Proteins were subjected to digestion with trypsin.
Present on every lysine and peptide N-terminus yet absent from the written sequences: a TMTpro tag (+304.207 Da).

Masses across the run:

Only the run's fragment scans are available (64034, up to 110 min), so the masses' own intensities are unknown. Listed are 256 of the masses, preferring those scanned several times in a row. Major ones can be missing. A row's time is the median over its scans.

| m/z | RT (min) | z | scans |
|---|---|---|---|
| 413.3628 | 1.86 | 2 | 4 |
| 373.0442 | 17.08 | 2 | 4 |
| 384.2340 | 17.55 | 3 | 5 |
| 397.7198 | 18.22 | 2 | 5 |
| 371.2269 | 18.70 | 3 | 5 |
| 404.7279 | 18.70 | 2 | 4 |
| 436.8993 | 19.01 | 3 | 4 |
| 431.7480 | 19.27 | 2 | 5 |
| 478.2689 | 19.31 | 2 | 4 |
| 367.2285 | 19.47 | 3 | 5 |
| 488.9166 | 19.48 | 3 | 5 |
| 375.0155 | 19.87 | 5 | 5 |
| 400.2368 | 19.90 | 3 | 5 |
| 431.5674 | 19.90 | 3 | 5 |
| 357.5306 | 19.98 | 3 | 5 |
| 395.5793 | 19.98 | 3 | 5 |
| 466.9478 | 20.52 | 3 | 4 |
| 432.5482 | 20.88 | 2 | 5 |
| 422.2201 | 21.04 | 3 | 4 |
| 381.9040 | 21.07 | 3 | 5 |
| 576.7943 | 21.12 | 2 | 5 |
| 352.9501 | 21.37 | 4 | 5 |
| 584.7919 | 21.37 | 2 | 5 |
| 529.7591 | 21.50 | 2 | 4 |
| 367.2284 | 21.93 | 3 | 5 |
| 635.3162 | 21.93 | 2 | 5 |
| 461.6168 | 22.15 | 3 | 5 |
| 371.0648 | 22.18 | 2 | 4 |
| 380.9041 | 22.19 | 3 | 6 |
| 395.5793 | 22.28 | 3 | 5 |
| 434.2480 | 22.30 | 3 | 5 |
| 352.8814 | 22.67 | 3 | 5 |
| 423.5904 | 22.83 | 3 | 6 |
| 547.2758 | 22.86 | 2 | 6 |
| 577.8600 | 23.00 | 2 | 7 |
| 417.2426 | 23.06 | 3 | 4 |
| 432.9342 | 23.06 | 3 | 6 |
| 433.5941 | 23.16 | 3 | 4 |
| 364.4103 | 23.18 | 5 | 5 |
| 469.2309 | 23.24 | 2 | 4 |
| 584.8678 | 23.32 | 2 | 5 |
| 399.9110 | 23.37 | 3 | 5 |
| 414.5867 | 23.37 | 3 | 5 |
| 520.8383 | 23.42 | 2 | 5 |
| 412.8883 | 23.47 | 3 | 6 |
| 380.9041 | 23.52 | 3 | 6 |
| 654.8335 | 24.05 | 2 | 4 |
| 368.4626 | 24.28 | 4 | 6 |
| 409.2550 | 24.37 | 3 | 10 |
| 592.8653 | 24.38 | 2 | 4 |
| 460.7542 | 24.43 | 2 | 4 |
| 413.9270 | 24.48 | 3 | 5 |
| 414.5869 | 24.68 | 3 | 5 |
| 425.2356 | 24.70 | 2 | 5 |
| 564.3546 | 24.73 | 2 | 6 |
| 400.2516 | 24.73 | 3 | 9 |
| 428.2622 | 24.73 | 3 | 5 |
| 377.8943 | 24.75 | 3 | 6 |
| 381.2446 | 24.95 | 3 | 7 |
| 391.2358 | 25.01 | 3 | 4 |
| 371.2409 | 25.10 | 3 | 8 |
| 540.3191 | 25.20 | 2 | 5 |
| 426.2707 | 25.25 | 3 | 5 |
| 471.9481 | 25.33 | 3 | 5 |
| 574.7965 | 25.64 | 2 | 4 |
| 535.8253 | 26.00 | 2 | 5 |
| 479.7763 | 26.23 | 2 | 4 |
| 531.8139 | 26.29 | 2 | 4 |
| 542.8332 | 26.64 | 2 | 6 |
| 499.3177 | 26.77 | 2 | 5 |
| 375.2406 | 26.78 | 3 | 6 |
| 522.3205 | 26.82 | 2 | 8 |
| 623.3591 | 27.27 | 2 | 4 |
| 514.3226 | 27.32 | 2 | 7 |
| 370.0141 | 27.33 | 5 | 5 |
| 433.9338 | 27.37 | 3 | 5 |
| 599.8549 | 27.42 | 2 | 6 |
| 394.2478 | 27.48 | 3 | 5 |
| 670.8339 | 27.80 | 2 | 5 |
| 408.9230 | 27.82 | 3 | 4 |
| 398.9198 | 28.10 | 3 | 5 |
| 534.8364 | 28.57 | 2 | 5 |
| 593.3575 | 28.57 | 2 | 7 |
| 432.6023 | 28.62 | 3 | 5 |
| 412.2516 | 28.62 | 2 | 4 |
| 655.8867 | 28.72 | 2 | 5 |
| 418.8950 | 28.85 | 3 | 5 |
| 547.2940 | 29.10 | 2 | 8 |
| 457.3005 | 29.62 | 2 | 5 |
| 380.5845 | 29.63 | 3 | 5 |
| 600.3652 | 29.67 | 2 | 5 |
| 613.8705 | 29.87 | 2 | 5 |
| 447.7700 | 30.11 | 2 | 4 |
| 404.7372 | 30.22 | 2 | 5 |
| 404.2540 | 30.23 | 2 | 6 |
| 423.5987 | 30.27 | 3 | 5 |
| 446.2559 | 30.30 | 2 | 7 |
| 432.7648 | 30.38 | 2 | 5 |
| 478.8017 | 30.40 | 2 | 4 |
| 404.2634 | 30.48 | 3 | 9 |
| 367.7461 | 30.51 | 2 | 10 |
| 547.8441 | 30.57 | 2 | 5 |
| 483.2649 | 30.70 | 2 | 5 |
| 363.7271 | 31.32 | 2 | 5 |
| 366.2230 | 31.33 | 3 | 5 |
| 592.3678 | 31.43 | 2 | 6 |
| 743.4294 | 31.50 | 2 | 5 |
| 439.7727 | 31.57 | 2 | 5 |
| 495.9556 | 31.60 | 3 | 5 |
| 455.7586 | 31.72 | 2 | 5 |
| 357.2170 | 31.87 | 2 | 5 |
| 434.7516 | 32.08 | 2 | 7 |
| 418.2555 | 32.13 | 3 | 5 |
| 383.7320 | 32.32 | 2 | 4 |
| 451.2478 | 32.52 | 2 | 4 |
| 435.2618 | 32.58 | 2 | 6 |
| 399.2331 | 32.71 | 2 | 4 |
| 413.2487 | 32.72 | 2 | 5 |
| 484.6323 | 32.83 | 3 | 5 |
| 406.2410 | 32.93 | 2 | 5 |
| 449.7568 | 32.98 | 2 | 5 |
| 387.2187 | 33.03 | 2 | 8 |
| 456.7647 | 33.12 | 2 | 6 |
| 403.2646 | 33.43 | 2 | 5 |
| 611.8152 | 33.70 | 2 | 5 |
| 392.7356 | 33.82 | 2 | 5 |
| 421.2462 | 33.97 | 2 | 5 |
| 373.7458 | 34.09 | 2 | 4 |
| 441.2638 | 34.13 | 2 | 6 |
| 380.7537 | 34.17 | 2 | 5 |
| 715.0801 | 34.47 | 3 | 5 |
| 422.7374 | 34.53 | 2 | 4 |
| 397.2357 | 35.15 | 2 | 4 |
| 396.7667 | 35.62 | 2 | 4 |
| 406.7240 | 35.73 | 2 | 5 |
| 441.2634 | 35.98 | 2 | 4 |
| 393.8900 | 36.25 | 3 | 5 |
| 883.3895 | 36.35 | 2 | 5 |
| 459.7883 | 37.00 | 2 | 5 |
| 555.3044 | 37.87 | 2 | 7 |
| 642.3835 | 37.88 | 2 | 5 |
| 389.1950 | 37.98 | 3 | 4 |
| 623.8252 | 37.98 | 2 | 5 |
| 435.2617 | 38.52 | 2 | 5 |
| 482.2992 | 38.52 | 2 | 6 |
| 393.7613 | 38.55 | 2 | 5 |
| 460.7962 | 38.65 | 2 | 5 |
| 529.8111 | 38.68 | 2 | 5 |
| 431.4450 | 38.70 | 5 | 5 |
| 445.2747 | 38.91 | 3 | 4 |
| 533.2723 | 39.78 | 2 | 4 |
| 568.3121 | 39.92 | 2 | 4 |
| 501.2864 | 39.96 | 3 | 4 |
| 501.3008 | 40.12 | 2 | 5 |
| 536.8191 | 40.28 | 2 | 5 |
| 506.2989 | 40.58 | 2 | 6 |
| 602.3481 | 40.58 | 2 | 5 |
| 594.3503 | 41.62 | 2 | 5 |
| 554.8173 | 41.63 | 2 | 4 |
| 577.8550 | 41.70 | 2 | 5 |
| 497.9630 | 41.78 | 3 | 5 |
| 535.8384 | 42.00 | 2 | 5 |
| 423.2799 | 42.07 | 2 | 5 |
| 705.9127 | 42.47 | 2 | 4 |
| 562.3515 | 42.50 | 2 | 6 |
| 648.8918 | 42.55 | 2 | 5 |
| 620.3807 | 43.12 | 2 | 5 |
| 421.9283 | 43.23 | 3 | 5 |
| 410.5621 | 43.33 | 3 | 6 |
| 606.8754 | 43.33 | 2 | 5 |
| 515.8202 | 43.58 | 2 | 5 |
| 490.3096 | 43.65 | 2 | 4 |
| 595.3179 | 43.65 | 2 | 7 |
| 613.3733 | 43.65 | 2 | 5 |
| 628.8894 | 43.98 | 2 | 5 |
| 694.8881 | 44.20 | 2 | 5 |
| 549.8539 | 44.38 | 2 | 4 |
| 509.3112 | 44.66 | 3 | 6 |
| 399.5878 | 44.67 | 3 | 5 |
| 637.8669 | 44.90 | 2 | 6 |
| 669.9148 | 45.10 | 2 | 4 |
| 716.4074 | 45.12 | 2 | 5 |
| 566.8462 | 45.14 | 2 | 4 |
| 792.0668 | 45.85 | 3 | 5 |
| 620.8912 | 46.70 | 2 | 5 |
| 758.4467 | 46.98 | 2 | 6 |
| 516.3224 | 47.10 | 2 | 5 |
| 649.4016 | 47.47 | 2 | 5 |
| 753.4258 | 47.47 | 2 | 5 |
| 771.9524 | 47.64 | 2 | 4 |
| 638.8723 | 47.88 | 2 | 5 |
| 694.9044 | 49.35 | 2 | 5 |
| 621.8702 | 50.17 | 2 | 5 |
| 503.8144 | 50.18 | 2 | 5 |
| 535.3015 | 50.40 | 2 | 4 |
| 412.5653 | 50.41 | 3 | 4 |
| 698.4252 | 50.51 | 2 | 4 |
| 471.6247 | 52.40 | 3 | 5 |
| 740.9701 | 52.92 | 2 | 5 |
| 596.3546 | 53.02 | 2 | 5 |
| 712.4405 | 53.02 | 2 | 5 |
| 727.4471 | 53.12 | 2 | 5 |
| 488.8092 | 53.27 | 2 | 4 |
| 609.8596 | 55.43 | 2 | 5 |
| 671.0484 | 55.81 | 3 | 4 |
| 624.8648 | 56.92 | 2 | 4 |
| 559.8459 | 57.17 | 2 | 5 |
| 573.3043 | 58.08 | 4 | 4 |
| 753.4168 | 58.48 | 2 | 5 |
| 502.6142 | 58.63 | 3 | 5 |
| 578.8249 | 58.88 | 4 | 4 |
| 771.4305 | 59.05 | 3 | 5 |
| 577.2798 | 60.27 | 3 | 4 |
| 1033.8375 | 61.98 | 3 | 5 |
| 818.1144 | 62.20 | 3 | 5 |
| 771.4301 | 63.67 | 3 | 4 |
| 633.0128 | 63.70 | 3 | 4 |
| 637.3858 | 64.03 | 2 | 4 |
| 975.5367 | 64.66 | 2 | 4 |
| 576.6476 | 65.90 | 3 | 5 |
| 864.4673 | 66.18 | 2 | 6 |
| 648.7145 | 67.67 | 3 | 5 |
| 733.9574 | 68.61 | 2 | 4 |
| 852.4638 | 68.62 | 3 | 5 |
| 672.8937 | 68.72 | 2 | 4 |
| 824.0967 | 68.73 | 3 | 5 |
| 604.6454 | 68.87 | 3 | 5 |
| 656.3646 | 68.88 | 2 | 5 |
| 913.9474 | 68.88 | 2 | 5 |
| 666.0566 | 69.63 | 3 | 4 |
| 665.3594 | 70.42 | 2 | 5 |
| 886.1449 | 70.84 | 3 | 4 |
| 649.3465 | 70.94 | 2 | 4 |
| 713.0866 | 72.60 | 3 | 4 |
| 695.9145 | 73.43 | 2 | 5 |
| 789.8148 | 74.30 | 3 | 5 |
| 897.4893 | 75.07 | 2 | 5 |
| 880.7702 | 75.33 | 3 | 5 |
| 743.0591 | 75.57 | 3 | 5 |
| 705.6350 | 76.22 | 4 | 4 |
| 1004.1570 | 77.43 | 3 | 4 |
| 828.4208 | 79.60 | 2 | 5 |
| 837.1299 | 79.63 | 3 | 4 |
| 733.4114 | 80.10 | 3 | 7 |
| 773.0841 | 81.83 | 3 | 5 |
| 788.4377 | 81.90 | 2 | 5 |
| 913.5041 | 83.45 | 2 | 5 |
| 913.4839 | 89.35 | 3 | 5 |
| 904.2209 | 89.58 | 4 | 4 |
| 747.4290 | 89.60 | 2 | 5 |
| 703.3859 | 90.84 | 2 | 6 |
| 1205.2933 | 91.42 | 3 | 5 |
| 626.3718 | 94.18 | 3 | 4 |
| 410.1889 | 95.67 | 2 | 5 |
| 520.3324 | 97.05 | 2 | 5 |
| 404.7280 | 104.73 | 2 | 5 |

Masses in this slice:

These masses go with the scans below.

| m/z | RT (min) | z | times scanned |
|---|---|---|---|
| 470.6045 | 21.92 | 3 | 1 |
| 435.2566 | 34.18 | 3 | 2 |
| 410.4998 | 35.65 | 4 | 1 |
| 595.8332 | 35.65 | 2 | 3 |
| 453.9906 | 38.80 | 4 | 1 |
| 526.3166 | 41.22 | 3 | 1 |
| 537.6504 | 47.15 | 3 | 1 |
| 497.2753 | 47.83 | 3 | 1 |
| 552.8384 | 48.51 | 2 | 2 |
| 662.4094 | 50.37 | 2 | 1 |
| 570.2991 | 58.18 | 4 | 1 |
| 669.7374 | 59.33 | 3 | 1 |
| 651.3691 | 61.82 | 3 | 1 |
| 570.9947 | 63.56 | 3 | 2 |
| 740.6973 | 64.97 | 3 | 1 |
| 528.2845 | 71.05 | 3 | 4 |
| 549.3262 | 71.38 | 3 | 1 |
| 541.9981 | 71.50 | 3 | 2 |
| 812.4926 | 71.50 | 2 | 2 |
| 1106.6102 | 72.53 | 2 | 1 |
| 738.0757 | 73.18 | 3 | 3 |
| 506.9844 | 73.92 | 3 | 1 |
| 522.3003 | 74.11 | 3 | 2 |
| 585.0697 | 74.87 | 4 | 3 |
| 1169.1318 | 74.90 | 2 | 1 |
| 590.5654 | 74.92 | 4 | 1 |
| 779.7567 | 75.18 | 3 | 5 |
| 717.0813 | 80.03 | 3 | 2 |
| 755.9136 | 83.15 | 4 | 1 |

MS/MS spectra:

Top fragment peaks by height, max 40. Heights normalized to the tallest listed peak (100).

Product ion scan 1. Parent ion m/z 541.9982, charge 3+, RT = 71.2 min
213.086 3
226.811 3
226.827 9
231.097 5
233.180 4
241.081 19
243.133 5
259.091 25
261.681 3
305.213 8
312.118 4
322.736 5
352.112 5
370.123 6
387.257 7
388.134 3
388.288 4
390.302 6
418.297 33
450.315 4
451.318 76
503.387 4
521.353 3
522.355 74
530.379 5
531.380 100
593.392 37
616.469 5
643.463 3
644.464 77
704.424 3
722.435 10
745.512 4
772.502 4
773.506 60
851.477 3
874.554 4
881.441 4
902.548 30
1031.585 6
Proposed peptide: LLIEEEAAK - 0.99
Explained peaks:
451.318	y1
522.355	y2
261.681	y2++
593.392	y3
722.435	y4
851.477	y5
418.297	b1
531.380	b2
644.464	b3
773.506	b4
902.548	b5
1031.585	b6
704.424	y4-H2O
390.302	a1
503.387	a2
616.469	a3
745.512	a4
874.554	a5
231.097	int(EE-CO)
241.081	int(EE-H2O)
243.133	int(IE)
259.091	int(EE)
370.123	int(EEE-H2O)
388.134	int(EEE)
305.213	whole tag

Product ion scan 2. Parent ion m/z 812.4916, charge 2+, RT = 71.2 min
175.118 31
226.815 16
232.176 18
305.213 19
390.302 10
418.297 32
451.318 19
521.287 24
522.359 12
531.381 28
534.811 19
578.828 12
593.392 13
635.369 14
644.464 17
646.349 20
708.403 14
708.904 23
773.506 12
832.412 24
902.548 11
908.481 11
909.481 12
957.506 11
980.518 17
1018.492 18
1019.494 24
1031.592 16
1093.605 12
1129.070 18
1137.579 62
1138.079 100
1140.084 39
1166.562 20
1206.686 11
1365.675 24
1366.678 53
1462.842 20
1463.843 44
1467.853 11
Same neutral mass as scan 1, at another charge and at about the same time. Shared peaks include scan 1's b2, b3, b4, b5, b6, y1, y2 and y3.
Proposed peptide: LLIEEEAAK - 0.99
Explained peaks:
451.318	y1
522.359	y2
593.392	y3
980.518	y6
1093.605	y7
1206.686	y8
418.297	b1
531.381	b2
644.464	b3
773.506	b4
902.548	b5
1031.592	b6
390.302	a1
305.213	whole tag
Probable co-eluting peptide: TDKDSLFWGEQTIER [z=3] - y1 175.118, b2 521.287, y5 646.349, y7 832.412, y8 1018.492, y11 1365.675

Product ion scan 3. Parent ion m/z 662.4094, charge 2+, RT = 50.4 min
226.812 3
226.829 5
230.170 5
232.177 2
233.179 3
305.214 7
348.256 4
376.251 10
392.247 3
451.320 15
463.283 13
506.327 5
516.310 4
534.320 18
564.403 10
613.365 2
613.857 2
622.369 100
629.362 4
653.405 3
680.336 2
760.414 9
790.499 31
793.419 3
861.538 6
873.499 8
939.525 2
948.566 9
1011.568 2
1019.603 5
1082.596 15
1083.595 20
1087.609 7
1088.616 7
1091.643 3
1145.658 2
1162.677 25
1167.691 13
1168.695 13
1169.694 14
Proposed peptide: ASAPELK - 0.98
Explained peaks:
451.320	y1
564.403	y2
790.499	y4
861.538	y5
948.566	y6
376.251	b1
463.283	b2
534.320	b3
760.414	b5
873.499	b6
516.310	b3-H2O
613.365	b4-H2O
348.256	a1
506.327	a3
653.405	p-H2O++
305.214	whole tag

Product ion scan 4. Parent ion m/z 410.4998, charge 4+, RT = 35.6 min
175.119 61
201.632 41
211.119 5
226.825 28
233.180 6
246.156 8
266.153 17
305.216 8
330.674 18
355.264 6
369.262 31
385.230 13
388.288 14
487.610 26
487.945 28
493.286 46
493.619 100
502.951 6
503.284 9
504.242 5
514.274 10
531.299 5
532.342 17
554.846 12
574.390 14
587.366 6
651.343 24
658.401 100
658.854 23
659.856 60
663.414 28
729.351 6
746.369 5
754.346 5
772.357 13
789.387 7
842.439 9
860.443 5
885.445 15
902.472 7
Proposed peptide: KLEEEARR - 0.99
Explained peaks:
175.119	y1
201.632	y3++
531.299	y4
266.153	y4++
330.674	y5++
789.387	y6
902.472	y7
369.262	b1++
554.846	b4++
385.230	y3-NH3
514.274	y4-NH3
772.357	y6-NH3
885.445	y7-NH3
305.216	whole tag

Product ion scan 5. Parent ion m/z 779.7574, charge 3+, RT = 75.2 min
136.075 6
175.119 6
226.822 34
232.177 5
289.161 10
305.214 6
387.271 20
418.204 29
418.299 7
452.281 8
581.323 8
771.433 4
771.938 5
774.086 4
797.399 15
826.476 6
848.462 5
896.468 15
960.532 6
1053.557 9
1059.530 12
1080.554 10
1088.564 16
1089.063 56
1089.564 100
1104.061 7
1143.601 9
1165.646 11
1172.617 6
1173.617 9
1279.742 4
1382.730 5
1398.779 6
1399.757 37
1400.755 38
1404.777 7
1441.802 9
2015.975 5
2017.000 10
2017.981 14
Proposed peptide: FESEVYILSKDEGGR - 0.99
Explained peaks:
175.119	y1
289.161	y3
418.204	y4
1165.646	y8
1441.802	y10
452.281	b1
581.323	b2
797.399	b4
896.468	b5
1059.530	b6
1172.617	b7
960.532	b11++
1053.557	b13++
774.086	p-NH3+++
136.075	Imm-Y
305.214	whole tag

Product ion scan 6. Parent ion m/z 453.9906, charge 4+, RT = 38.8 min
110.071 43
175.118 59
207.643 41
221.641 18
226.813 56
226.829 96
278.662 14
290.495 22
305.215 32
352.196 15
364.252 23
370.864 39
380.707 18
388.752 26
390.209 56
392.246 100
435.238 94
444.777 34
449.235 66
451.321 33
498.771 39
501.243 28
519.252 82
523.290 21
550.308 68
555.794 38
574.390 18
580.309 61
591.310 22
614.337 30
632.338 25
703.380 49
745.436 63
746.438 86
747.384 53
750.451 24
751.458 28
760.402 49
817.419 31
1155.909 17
Proposed peptide: HNFGHVNALESQR - 0.99
Explained peaks:
175.118	y1
390.209	y3
519.252	y4
632.338	y5
817.419	y7
221.641	b1++
278.662	b2++
703.380	b3
352.196	b3++
760.402	b4
380.707	b4++
449.235	b5++
498.771	b6++
555.794	b7++
370.864	b7+++
591.310	b8++
501.243	y4-H2O
747.384	b11-NH3++
110.071	Imm-H
305.215	whole tag

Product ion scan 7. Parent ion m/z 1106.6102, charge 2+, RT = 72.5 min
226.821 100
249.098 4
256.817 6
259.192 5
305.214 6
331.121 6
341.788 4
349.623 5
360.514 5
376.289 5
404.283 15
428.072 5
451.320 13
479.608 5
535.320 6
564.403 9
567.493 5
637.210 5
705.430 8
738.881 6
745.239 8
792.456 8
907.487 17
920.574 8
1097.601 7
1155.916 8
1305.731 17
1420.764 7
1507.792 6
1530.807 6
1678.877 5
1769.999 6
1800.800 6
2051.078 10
Proposed peptide: VMGLSN(+0.98)GQAEVQELK - 0.99
Explained peaks:
451.320	y1
564.403	y2
920.574	y5
1305.731	y9
1420.764	y10
1507.792	y11
404.283	b1
535.320	b2
705.430	b4
792.456	b5
907.487	b6
376.289	a1
1097.601	p-H2O++
305.214	whole tag

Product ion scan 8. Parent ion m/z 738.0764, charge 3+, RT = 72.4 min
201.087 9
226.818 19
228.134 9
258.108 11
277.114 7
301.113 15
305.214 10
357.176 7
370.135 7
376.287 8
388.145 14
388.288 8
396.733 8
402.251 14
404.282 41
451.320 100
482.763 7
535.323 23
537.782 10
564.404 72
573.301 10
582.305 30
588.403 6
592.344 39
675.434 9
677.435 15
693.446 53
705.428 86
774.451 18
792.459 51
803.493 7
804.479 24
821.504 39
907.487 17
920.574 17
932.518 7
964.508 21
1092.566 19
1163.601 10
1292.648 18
The same neutral mass as scan 7, at another charge and at about the same time. Recurring here: that scan's b1, b2, b4, b5, b6, y1, y2 and y5.
Proposed peptide: VMGLSN(+0.98)GQAEVQELK - 0.99
Explained peaks:
451.320	y1
564.404	y2
693.446	y3
821.504	y4
920.574	y5
404.282	b1
535.323	b2
592.344	b3
705.428	b4
792.459	b5
907.487	b6
964.508	b7
1092.566	b8
1163.601	b9
1292.648	b10
675.434	y3-H2O
803.493	y4-H2O
804.479	y4-NH3
402.251	y4-H2O++
774.451	b5-H2O
376.287	a1
677.435	a4
201.087	int(AE)
228.134	int(VQ)
258.108	int(QE)
301.113	int(N(+0.98)GQ)
357.176	int(EVQ)
388.145	int(SN(+0.98)GQ)
305.214	whole tag

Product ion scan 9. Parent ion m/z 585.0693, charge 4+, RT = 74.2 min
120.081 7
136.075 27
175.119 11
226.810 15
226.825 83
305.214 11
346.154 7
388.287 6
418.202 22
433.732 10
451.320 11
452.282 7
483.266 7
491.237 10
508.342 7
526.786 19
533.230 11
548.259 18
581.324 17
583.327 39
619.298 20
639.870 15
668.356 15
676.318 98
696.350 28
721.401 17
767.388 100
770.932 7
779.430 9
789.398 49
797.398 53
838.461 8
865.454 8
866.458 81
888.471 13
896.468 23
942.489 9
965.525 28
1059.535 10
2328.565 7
Same neutral mass as scan 5, at another charge. Shared peaks include that scan's b1, b2, b4, b5, b6, y1 and y4.
Proposed peptide: FESEVYILSKDEGGR - 0.99
Explained peaks:
175.119	y1
418.202	y4
533.230	y5
965.525	y6
483.266	y6++
526.786	y7++
583.327	y8++
639.870	y9++
721.401	y10++
770.932	y11++
452.282	b1
581.324	b2
668.356	b3
797.398	b4
896.468	b5
1059.535	b6
120.081	Imm-F
136.075	Imm-Y
305.214	whole tag

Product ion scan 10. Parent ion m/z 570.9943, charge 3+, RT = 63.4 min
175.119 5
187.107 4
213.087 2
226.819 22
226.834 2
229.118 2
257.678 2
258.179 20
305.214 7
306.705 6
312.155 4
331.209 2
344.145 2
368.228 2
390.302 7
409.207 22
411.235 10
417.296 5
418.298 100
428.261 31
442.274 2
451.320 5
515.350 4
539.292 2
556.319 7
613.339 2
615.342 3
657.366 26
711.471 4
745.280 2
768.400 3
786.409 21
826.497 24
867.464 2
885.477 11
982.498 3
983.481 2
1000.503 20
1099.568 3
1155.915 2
Proposed peptide: LPPVDVETQPGVR - 0.99
Explained peaks:
175.119	y1
331.209	y3
428.261	y4
556.319	y5
657.366	y6
786.409	y7
885.477	y8
1000.503	y9
1099.568	y10
418.298	b1
515.350	b2
711.471	b4
826.497	b5
411.235	y4-NH3
539.292	y5-NH3
768.400	y7-H2O
867.464	y8-H2O
982.498	y9-H2O
983.481	y9-NH3
390.302	a1
229.118	int(VE)
312.155	int(PVD)
344.145	int(DVE)
409.207	int(PPVD)
305.214	whole tag

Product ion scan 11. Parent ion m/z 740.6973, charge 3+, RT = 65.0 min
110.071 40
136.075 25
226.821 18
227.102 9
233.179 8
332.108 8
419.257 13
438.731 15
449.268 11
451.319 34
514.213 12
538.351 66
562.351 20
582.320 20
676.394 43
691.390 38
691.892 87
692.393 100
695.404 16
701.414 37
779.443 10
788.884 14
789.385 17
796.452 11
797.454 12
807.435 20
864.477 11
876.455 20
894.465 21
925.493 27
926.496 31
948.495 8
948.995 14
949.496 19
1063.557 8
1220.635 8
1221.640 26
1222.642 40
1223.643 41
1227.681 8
Proposed peptide: SGINMSMSDEYYSK - 0.99
Explained peaks:
451.319	y1
538.351	y2
701.414	y3
864.477	y4
449.268	b2
562.351	b3
676.394	b4
807.435	b5
894.465	b6
876.455	b6-H2O
779.443	a5
332.108	int(SDE)
136.075	Imm-Y

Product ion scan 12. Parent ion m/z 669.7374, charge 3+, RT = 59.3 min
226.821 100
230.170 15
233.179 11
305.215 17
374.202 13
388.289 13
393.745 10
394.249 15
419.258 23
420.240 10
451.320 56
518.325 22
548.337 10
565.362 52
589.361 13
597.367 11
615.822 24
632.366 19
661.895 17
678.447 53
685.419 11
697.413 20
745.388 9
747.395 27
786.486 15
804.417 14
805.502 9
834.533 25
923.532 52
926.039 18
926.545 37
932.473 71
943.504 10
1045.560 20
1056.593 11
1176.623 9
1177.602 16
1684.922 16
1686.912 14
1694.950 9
Proposed peptide: DKVLEEAYK - 0.95
Explained peaks:
451.320	y1
685.419	y3
943.504	y5
1056.593	y6
420.240	b1
597.367	b5++
661.895	b6++
697.413	b7++
834.533	b2-H2O
305.215	whole tag
Probable co-eluting peptide: NVNDGQIQGVINK [z=3] - b2 518.325, y2 565.362, b3 632.366, y3 678.447, b4 747.395, b5 804.417, b6 932.473, b7 1045.560

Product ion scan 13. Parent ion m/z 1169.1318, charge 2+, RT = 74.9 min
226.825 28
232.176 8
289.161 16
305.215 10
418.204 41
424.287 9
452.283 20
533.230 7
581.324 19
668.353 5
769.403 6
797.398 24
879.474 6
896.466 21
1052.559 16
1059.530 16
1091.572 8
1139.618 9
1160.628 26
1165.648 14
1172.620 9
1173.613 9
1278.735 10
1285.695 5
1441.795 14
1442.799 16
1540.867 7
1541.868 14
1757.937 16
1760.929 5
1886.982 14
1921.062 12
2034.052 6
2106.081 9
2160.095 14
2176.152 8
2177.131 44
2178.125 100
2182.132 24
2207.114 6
Same neutral mass as scan 9, in a different charge state. Shared peaks include scan 9's b1, b2, b3, b4, b5, b6, y4 and y5.
Proposed peptide: FESEVYILSKDEGGR - 0.99
Explained peaks:
289.161	y3
418.204	y4
533.230	y5
1052.559	y7
1165.648	y8
1278.735	y9
1441.795	y10
1540.867	y11
452.283	b1
581.324	b2
668.353	b3
797.398	b4
896.466	b5
1059.530	b6
1172.620	b7
1285.695	b8
424.287	a1
769.403	a4
305.215	whole tag
1173.613	b7 M+1
1442.799	y10 M+1

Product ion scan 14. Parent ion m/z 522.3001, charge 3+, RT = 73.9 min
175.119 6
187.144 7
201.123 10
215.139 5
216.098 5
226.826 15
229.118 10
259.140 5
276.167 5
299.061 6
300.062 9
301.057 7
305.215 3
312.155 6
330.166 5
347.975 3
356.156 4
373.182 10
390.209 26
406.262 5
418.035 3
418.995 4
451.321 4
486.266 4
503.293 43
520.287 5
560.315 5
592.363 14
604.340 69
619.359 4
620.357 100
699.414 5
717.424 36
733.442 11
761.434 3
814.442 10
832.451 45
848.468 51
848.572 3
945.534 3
Proposed peptide: TDVLDLTINTR - 0.99
Explained peaks:
175.119	y1
276.167	y2
390.209	y3
503.293	y4
604.340	y5
717.424	y6
832.451	y7
945.534	y8
406.262	b1
620.357	b3
733.442	b4
848.468	b5
259.140	y2-NH3
373.182	y3-NH3
486.266	y4-NH3
699.414	y6-H2O
814.442	y7-H2O
592.363	a3
187.144	int(LT-CO)
201.123	int(LD-CO)
215.139	int(LT)
216.098	int(NT)
229.118	int(LD)
312.155	int(DLT-H2O)
330.166	int(DLT)
305.215	whole tag

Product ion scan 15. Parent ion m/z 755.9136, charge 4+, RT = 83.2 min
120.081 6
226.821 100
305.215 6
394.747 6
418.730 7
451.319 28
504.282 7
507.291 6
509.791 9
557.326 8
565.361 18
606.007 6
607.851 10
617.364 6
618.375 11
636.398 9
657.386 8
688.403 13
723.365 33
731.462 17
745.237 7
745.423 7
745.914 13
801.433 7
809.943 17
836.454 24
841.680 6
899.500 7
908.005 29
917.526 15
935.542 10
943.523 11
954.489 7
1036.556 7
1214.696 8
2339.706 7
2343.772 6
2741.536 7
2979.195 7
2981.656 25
Proposed peptide: AMSELLGEAPVQDAAEIAAQNKR - 0.90
Explained peaks:
617.364	y8++
688.403	y10++
745.914	y11++
809.943	y12++
908.005	y14++
943.523	y15++
1036.556	y17++
507.291	b2
723.365	b4
836.454	b5
801.433	y12-NH3++
305.215	whole tag
Probable co-eluting peptide: DVVIGETITVGELANK [z=3] - y1 451.319, y2 565.361, b3 618.375, y3 636.398, b4 731.462, b6 917.526, y6 935.542

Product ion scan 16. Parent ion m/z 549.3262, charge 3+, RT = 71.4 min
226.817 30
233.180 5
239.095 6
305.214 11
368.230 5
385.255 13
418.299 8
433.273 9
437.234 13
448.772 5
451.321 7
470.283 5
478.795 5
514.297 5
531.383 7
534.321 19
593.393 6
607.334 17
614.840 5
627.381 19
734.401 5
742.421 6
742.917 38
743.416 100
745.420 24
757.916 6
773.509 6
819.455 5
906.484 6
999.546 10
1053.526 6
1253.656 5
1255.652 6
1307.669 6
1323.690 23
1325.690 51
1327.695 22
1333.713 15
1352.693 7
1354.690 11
Proposed peptide: LLIEEEAAK with a sodium ion in place of a proton (+21.982 Da) (unlocalised) - 0.40 or something else - 0.60
Explained peaks:
451.321	y1
593.393	y3
437.234	y5++
614.840	y8++
418.299	b1
531.383	b2
773.509	b4
305.214	whole tag

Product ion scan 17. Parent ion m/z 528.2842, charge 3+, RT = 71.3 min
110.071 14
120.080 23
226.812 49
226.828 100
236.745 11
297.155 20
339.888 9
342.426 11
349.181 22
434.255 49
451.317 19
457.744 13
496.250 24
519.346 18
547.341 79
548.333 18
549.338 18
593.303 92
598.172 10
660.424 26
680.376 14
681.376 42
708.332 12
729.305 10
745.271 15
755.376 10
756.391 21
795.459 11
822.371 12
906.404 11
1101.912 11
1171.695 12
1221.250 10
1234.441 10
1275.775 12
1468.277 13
Proposed peptide: ELLTNDPFSSR - 0.99
Explained peaks:
349.181	y3
496.250	y4
593.303	y5
297.155	y5++
708.332	y6
822.371	y7
434.255	b1
547.341	b2
660.424	b3
519.346	a2
120.080	Imm-F

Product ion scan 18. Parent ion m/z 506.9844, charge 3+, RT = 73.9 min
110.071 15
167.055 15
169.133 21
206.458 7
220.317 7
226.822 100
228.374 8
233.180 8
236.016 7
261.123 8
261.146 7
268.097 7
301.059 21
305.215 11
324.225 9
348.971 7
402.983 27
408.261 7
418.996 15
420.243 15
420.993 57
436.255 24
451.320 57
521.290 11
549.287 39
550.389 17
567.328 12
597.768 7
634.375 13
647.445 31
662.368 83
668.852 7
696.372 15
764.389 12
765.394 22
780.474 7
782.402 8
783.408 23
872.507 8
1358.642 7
Proposed peptide: DELPIPVK - 0.99
Explained peaks:
451.320	y1
550.389	y2
647.445	y3
324.225	y3++
420.243	b1
549.287	b2
662.368	b3
872.507	b5
521.290	a2
634.375	a3
305.215	whole tag

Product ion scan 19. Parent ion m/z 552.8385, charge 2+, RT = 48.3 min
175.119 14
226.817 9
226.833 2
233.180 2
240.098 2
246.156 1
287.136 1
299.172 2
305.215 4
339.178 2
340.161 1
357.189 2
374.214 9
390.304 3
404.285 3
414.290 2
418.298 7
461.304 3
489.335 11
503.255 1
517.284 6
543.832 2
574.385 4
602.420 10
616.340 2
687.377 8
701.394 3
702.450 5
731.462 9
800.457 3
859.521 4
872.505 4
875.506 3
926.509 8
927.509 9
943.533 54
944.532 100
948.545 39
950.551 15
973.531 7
Proposed peptide: IAIEQAR - 0.95
Explained peaks:
175.119	y1
246.156	y2
374.214	y3
503.255	y4
616.340	y5
687.377	y6
418.298	b1
489.335	b2
602.420	b3
731.462	b4
859.521	b5
357.189	y3-NH3
390.304	a1
543.832	p-H2O++
305.215	whole tag

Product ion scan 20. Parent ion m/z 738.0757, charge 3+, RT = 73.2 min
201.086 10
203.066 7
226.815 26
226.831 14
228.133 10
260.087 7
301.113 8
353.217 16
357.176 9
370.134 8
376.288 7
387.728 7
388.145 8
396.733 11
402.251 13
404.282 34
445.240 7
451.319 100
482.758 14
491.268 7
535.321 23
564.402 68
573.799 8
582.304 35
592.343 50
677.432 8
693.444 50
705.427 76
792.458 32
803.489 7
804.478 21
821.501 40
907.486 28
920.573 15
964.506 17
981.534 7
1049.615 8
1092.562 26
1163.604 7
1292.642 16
The same neutral mass as scan 7, at another charge. The peaks in common include that scan's b1, b2, b4, b5, b6, y1, y2 and y5.
Proposed peptide: VMGLSN(+0.98)GQAEVQELK - 0.99
Explained peaks:
451.319	y1
564.402	y2
693.444	y3
821.501	y4
920.573	y5
1049.615	y6
404.282	b1
535.321	b2
592.343	b3
705.427	b4
792.458	b5
907.486	b6
964.506	b7
1092.562	b8
1163.604	b9
1292.642	b10
803.489	y4-H2O
804.478	y4-NH3
402.251	y4-H2O++
376.288	a1
677.432	a4
201.086	int(AE)
203.066	int(SN(+0.98))
228.133	int(VQ)
260.087	int(SN(+0.98)G)
301.113	int(N(+0.98)GQ)
357.176	int(EVQ)
388.145	int(SN(+0.98)GQ)

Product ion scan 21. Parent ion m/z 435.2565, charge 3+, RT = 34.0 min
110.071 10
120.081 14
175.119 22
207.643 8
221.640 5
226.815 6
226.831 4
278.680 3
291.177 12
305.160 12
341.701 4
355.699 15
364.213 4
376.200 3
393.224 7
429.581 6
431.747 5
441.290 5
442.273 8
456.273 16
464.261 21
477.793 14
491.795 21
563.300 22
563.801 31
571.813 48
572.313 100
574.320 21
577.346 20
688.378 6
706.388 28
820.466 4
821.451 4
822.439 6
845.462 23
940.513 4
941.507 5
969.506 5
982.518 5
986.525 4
Proposed peptide: HREIAAFR - 0.99
Explained peaks:
175.119	y1
393.224	y3
464.261	y4
577.346	y5
706.388	y6
431.747	y7++
442.273	b1
221.640	b1++
364.213	b3++
456.273	b5++
491.795	b6++
305.160	y2-NH3
376.200	y3-NH3
688.378	y6-H2O
845.462	y7-NH3
291.177	b2-NH3++
355.699	b3-NH3++
429.581	p-NH3+++
110.071	Imm-H
120.081	Imm-F

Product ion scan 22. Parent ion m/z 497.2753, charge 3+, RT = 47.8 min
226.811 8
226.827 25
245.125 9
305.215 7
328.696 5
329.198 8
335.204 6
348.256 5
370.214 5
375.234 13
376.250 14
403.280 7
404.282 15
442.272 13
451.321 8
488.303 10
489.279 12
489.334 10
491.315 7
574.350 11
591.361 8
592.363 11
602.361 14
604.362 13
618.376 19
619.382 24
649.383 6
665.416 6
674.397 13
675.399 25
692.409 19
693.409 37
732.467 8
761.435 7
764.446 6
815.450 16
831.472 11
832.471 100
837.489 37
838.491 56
Proposed peptide: AIDM(+15.99)HISNLR - 0.90
Explained peaks:
489.279	y4
602.361	y5
370.214	y6++
376.250	b1
489.334	b2
604.362	b3
348.256	a1
305.215	whole tag

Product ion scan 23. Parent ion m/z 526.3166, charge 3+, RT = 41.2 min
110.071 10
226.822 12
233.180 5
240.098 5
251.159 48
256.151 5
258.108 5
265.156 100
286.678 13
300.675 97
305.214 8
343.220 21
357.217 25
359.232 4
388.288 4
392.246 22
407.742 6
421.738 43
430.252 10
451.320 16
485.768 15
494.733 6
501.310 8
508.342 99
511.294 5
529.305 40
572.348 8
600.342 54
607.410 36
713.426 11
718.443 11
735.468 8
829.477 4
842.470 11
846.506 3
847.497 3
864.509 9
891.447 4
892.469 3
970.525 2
Proposed peptide: SHAIEQVGK - 0.99
Explained peaks:
451.320	y1
508.342	y2
607.410	y3
735.468	y4
864.509	y5
392.246	b1
529.305	b2
265.156	b2++
600.342	b3
300.675	b3++
713.426	b4
357.217	b4++
842.470	b5
421.738	b5++
970.525	b6
485.768	b6++
718.443	y4-NH3
846.506	y5-H2O
511.294	b2-H2O
256.151	b2-H2O++
501.310	a2
572.348	a3
240.098	int(EQ-H2O)
258.108	int(EQ)
110.071	Imm-H
305.214	whole tag

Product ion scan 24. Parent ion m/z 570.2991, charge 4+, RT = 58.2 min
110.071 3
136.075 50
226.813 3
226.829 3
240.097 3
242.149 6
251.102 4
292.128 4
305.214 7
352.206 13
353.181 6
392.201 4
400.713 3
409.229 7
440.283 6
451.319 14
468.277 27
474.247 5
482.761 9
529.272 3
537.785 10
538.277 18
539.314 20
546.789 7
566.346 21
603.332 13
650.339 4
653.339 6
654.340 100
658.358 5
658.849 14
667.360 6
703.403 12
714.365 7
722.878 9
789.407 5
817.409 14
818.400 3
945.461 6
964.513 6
Proposed peptide: YADYQQIQFNHDK - 0.99
Explained peaks:
451.319	y1
566.346	y2
703.403	y3
352.206	y3++
409.229	y4++
964.513	y5
482.761	y5++
546.789	y6++
603.332	y7++
667.360	y8++
468.277	b1
539.314	b2
654.340	b3
817.409	b4
945.461	b5
400.713	y4-NH3++
474.247	y5-NH3++
537.785	y6-H2O++
538.277	y6-NH3++
658.358	y8-H2O++
658.849	y8-NH3++
722.878	y9-NH3++
440.283	a1
789.407	a4
242.149	int(QI)
292.128	int(YQ)
110.071	Imm-H
136.075	Imm-Y
305.214	whole tag

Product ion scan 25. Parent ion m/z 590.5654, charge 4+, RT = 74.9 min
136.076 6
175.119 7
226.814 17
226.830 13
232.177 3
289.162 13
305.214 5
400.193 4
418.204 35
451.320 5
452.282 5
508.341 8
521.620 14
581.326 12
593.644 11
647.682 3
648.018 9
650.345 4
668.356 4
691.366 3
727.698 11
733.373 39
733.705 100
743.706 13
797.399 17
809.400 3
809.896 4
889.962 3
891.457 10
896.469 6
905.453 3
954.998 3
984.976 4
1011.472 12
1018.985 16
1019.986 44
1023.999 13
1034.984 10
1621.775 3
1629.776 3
Relative to scan 5, the neutral mass is about 21.98 Da heavier. Shared peaks include scan 5's b1, b2, b4, b5, y1, y3 and y4.
Proposed peptide: FESEVYILSKDEGGR plus a sodium ion in place of a proton (+21.982 Da), site not determined - 0.90
Explained peaks:
175.119	y1
289.162	y3
418.204	y4
521.620	y11+++
889.962	y13++
593.644	y13+++
452.282	b1
581.326	b2
668.356	b3
797.399	b4
896.469	b5
400.193	y4-H2O
650.345	b3-H2O
136.076	Imm-Y
305.214	whole tag

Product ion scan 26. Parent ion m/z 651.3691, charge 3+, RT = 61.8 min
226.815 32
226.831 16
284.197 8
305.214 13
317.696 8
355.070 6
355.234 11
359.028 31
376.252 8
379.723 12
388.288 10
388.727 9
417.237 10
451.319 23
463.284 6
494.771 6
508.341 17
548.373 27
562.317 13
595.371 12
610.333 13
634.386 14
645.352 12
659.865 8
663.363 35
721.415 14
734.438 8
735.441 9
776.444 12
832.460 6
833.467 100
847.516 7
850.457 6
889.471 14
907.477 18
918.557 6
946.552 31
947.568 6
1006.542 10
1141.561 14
Proposed peptide: AGETLGIVGESGS(-18.01)GK - 0.60 or AGETLGIVGES(-18.01)GSGK - 0.10 or something else - 0.30
Explained peaks, taking the likeliest candidate:
451.319	y1
508.341	y2
634.386	y4
317.696	y4++
721.415	y5
850.457	y6
907.477	y7
1006.542	y8
376.252	b1
562.317	b3
663.363	b4
776.444	b5
833.467	b6
946.552	b7
889.471	y7-H2O
494.771	y8-H2O++
645.352	b4-H2O
918.557	a7
284.197	int(LGI)
305.214	whole tag

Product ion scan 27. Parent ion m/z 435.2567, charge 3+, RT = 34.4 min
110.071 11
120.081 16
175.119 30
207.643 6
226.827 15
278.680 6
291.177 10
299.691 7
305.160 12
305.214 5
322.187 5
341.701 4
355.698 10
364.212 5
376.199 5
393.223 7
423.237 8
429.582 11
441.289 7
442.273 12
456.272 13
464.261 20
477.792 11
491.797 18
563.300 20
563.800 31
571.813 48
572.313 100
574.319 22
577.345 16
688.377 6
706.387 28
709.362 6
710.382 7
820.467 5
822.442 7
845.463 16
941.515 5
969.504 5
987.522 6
Same precursor as scan 21 and at about the same time. Shared peaks include that scan's b1, b3++, b5++, y1, y3, y4, y5 and y6.
Proposed peptide: HREIAAFR - 0.99
Explained peaks:
175.119	y1
322.187	y2
393.223	y3
464.261	y4
577.345	y5
706.387	y6
442.273	b1
299.691	b2++
364.212	b3++
456.272	b5++
305.160	y2-NH3
376.199	y3-NH3
688.377	y6-H2O
845.463	y7-NH3
423.237	y7-NH3++
291.177	b2-NH3++
355.698	b3-NH3++
429.582	p-NH3+++
110.071	Imm-H
120.081	Imm-F
305.214	whole tag

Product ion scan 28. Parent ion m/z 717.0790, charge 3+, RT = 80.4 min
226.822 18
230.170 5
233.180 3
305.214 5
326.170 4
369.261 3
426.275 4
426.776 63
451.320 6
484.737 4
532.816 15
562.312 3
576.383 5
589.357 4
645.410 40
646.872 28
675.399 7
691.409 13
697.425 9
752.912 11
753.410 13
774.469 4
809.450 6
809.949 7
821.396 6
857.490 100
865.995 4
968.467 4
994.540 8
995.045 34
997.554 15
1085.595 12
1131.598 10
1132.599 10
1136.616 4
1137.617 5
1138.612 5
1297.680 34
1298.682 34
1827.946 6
Proposed peptide: KDPDLDPDLLMLR - 0.99
Explained peaks:
645.410	y5
857.490	y7
1085.595	y9
1297.680	y11
369.261	b1++
426.776	b2++
532.816	b4++
589.357	b5++
646.872	b6++
752.912	b8++
809.450	b9++
865.995	b10++
326.170	int(PDL)
305.214	whole tag
753.410	b8++ M+1
809.949	b9++ M+1
1298.682	y11 M+1

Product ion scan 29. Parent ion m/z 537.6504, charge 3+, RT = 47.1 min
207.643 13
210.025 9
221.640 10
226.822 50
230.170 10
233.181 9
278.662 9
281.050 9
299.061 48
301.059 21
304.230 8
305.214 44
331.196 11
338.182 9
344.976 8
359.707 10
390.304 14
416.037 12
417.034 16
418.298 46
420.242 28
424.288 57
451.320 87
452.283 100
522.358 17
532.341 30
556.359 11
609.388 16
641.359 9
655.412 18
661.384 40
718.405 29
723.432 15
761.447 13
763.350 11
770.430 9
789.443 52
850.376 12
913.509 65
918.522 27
Proposed peptide: IQDGAVNSAK - 0.99
Explained peaks:
451.320	y1
522.358	y2
609.388	y3
723.432	y4
418.298	b1
661.384	b3
718.405	b4
789.443	b5
390.304	a1
761.447	a5
305.214	whole tag

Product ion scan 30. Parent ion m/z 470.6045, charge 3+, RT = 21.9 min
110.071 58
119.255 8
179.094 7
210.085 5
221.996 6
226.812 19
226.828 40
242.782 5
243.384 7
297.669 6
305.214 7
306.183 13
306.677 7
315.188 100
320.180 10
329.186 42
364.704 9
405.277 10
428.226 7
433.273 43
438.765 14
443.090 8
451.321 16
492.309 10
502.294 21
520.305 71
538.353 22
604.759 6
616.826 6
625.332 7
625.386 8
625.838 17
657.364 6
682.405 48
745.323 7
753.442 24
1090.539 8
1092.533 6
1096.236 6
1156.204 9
Proposed peptide: QSHAGSSK - 0.99
Explained peaks:
451.321	y1
538.353	y2
625.386	y3
682.405	y4
753.442	y5
433.273	b1
520.305	b2
657.364	b3
329.186	b3++
364.704	b4++
502.294	b2-H2O
320.180	b3-H2O++
405.277	a1
492.309	a2
110.071	Imm-H
305.214	whole tag

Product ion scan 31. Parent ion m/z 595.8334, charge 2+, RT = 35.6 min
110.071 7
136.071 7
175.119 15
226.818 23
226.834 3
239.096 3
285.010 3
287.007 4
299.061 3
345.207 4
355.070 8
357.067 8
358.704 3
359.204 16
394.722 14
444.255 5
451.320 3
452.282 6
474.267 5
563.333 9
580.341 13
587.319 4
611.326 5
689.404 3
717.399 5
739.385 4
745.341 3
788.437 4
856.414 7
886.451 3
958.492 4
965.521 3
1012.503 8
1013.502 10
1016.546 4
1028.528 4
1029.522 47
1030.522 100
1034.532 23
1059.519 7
Proposed peptide: FQHAVER - 0.99
Explained peaks:
175.119	y1
474.267	y4
611.326	y5
739.385	y6
452.282	b1
580.341	b2
717.399	b3
788.437	b4
394.722	b4++
444.255	b5++
1016.546	b6
689.404	a3
587.319	p-NH3++
110.071	Imm-H

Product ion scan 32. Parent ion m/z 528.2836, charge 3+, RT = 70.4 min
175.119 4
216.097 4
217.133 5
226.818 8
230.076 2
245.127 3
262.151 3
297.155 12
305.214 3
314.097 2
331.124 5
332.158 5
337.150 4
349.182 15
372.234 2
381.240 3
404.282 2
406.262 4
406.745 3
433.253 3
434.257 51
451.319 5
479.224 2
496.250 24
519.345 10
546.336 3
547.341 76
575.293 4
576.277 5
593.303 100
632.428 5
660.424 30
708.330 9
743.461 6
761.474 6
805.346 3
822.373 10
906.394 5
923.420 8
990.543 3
Same precursor as scan 17. The peaks in common include that scan's b2, b3, y3, y4, y5, y5++, y6 and y7.
Proposed peptide: ELLTNDPFSSR - 0.99
Explained peaks:
175.119	y1
262.151	y2
349.182	y3
496.250	y4
593.303	y5
297.155	y5++
708.330	y6
822.373	y7
923.420	y8
575.293	y10++
434.257	b1
547.341	b2
660.424	b3
761.474	b4
990.543	b6
245.127	y2-NH3
332.158	y3-NH3
479.224	y4-NH3
576.277	y5-NH3
805.346	y7-NH3
906.394	y8-NH3
743.461	b4-H2O
406.262	a1
519.345	a2
632.428	a3
216.097	int(TN)
230.076	int(ND)
331.124	int(TND)
305.214	whole tag

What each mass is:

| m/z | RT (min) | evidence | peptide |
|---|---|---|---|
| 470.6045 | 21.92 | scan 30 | QSHAGSSK |
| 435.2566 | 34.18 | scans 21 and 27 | HREIAAFR |
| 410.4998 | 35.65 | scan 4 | KLEEEARR |
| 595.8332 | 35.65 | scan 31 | FQHAVER |
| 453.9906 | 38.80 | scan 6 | HNFGHVNALESQR |
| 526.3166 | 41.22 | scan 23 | SHAIEQVGK |
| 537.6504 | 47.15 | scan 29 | IQDGAVNSAK |
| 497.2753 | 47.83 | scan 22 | AIDM(+15.99)HISNLR |
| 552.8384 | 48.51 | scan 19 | IAIEQAR |
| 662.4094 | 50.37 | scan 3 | ASAPELK |
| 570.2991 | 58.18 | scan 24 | YADYQQIQFNHDK |
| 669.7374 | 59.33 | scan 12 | DKVLEEAYK |
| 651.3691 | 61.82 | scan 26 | AGETLGIVGESGS(-18.01)GK (uncertain) |
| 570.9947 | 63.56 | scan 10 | LPPVDVETQPGVR |
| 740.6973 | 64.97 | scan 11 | SGINMSMSDEYYSK |
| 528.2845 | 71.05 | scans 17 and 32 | ELLTNDPFSSR |
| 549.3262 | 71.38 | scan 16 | LLIEEEAAK and a sodium ion in place of a proton (+21.982 Da), position not fixed by the fragments (only a guess) |
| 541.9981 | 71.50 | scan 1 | LLIEEEAAK |
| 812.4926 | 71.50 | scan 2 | LLIEEEAAK |
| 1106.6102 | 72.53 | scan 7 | VMGLSN(+0.98)GQAEVQELK |
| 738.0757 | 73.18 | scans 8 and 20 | VMGLSN(+0.98)GQAEVQELK |
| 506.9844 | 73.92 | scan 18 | DELPIPVK |
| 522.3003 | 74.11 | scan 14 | TDVLDLTINTR |
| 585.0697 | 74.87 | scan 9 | FESEVYILSKDEGGR |
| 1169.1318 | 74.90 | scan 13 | FESEVYILSKDEGGR |
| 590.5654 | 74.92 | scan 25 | FESEVYILSKDEGGR, carrying a sodium ion in place of a proton (+21.982 Da) at an undetermined site |
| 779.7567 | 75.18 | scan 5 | FESEVYILSKDEGGR |
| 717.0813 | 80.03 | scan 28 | KDPDLDPDLLMLR |
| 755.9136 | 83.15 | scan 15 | AMSELLGEAPVQDAAEIAAQNKR |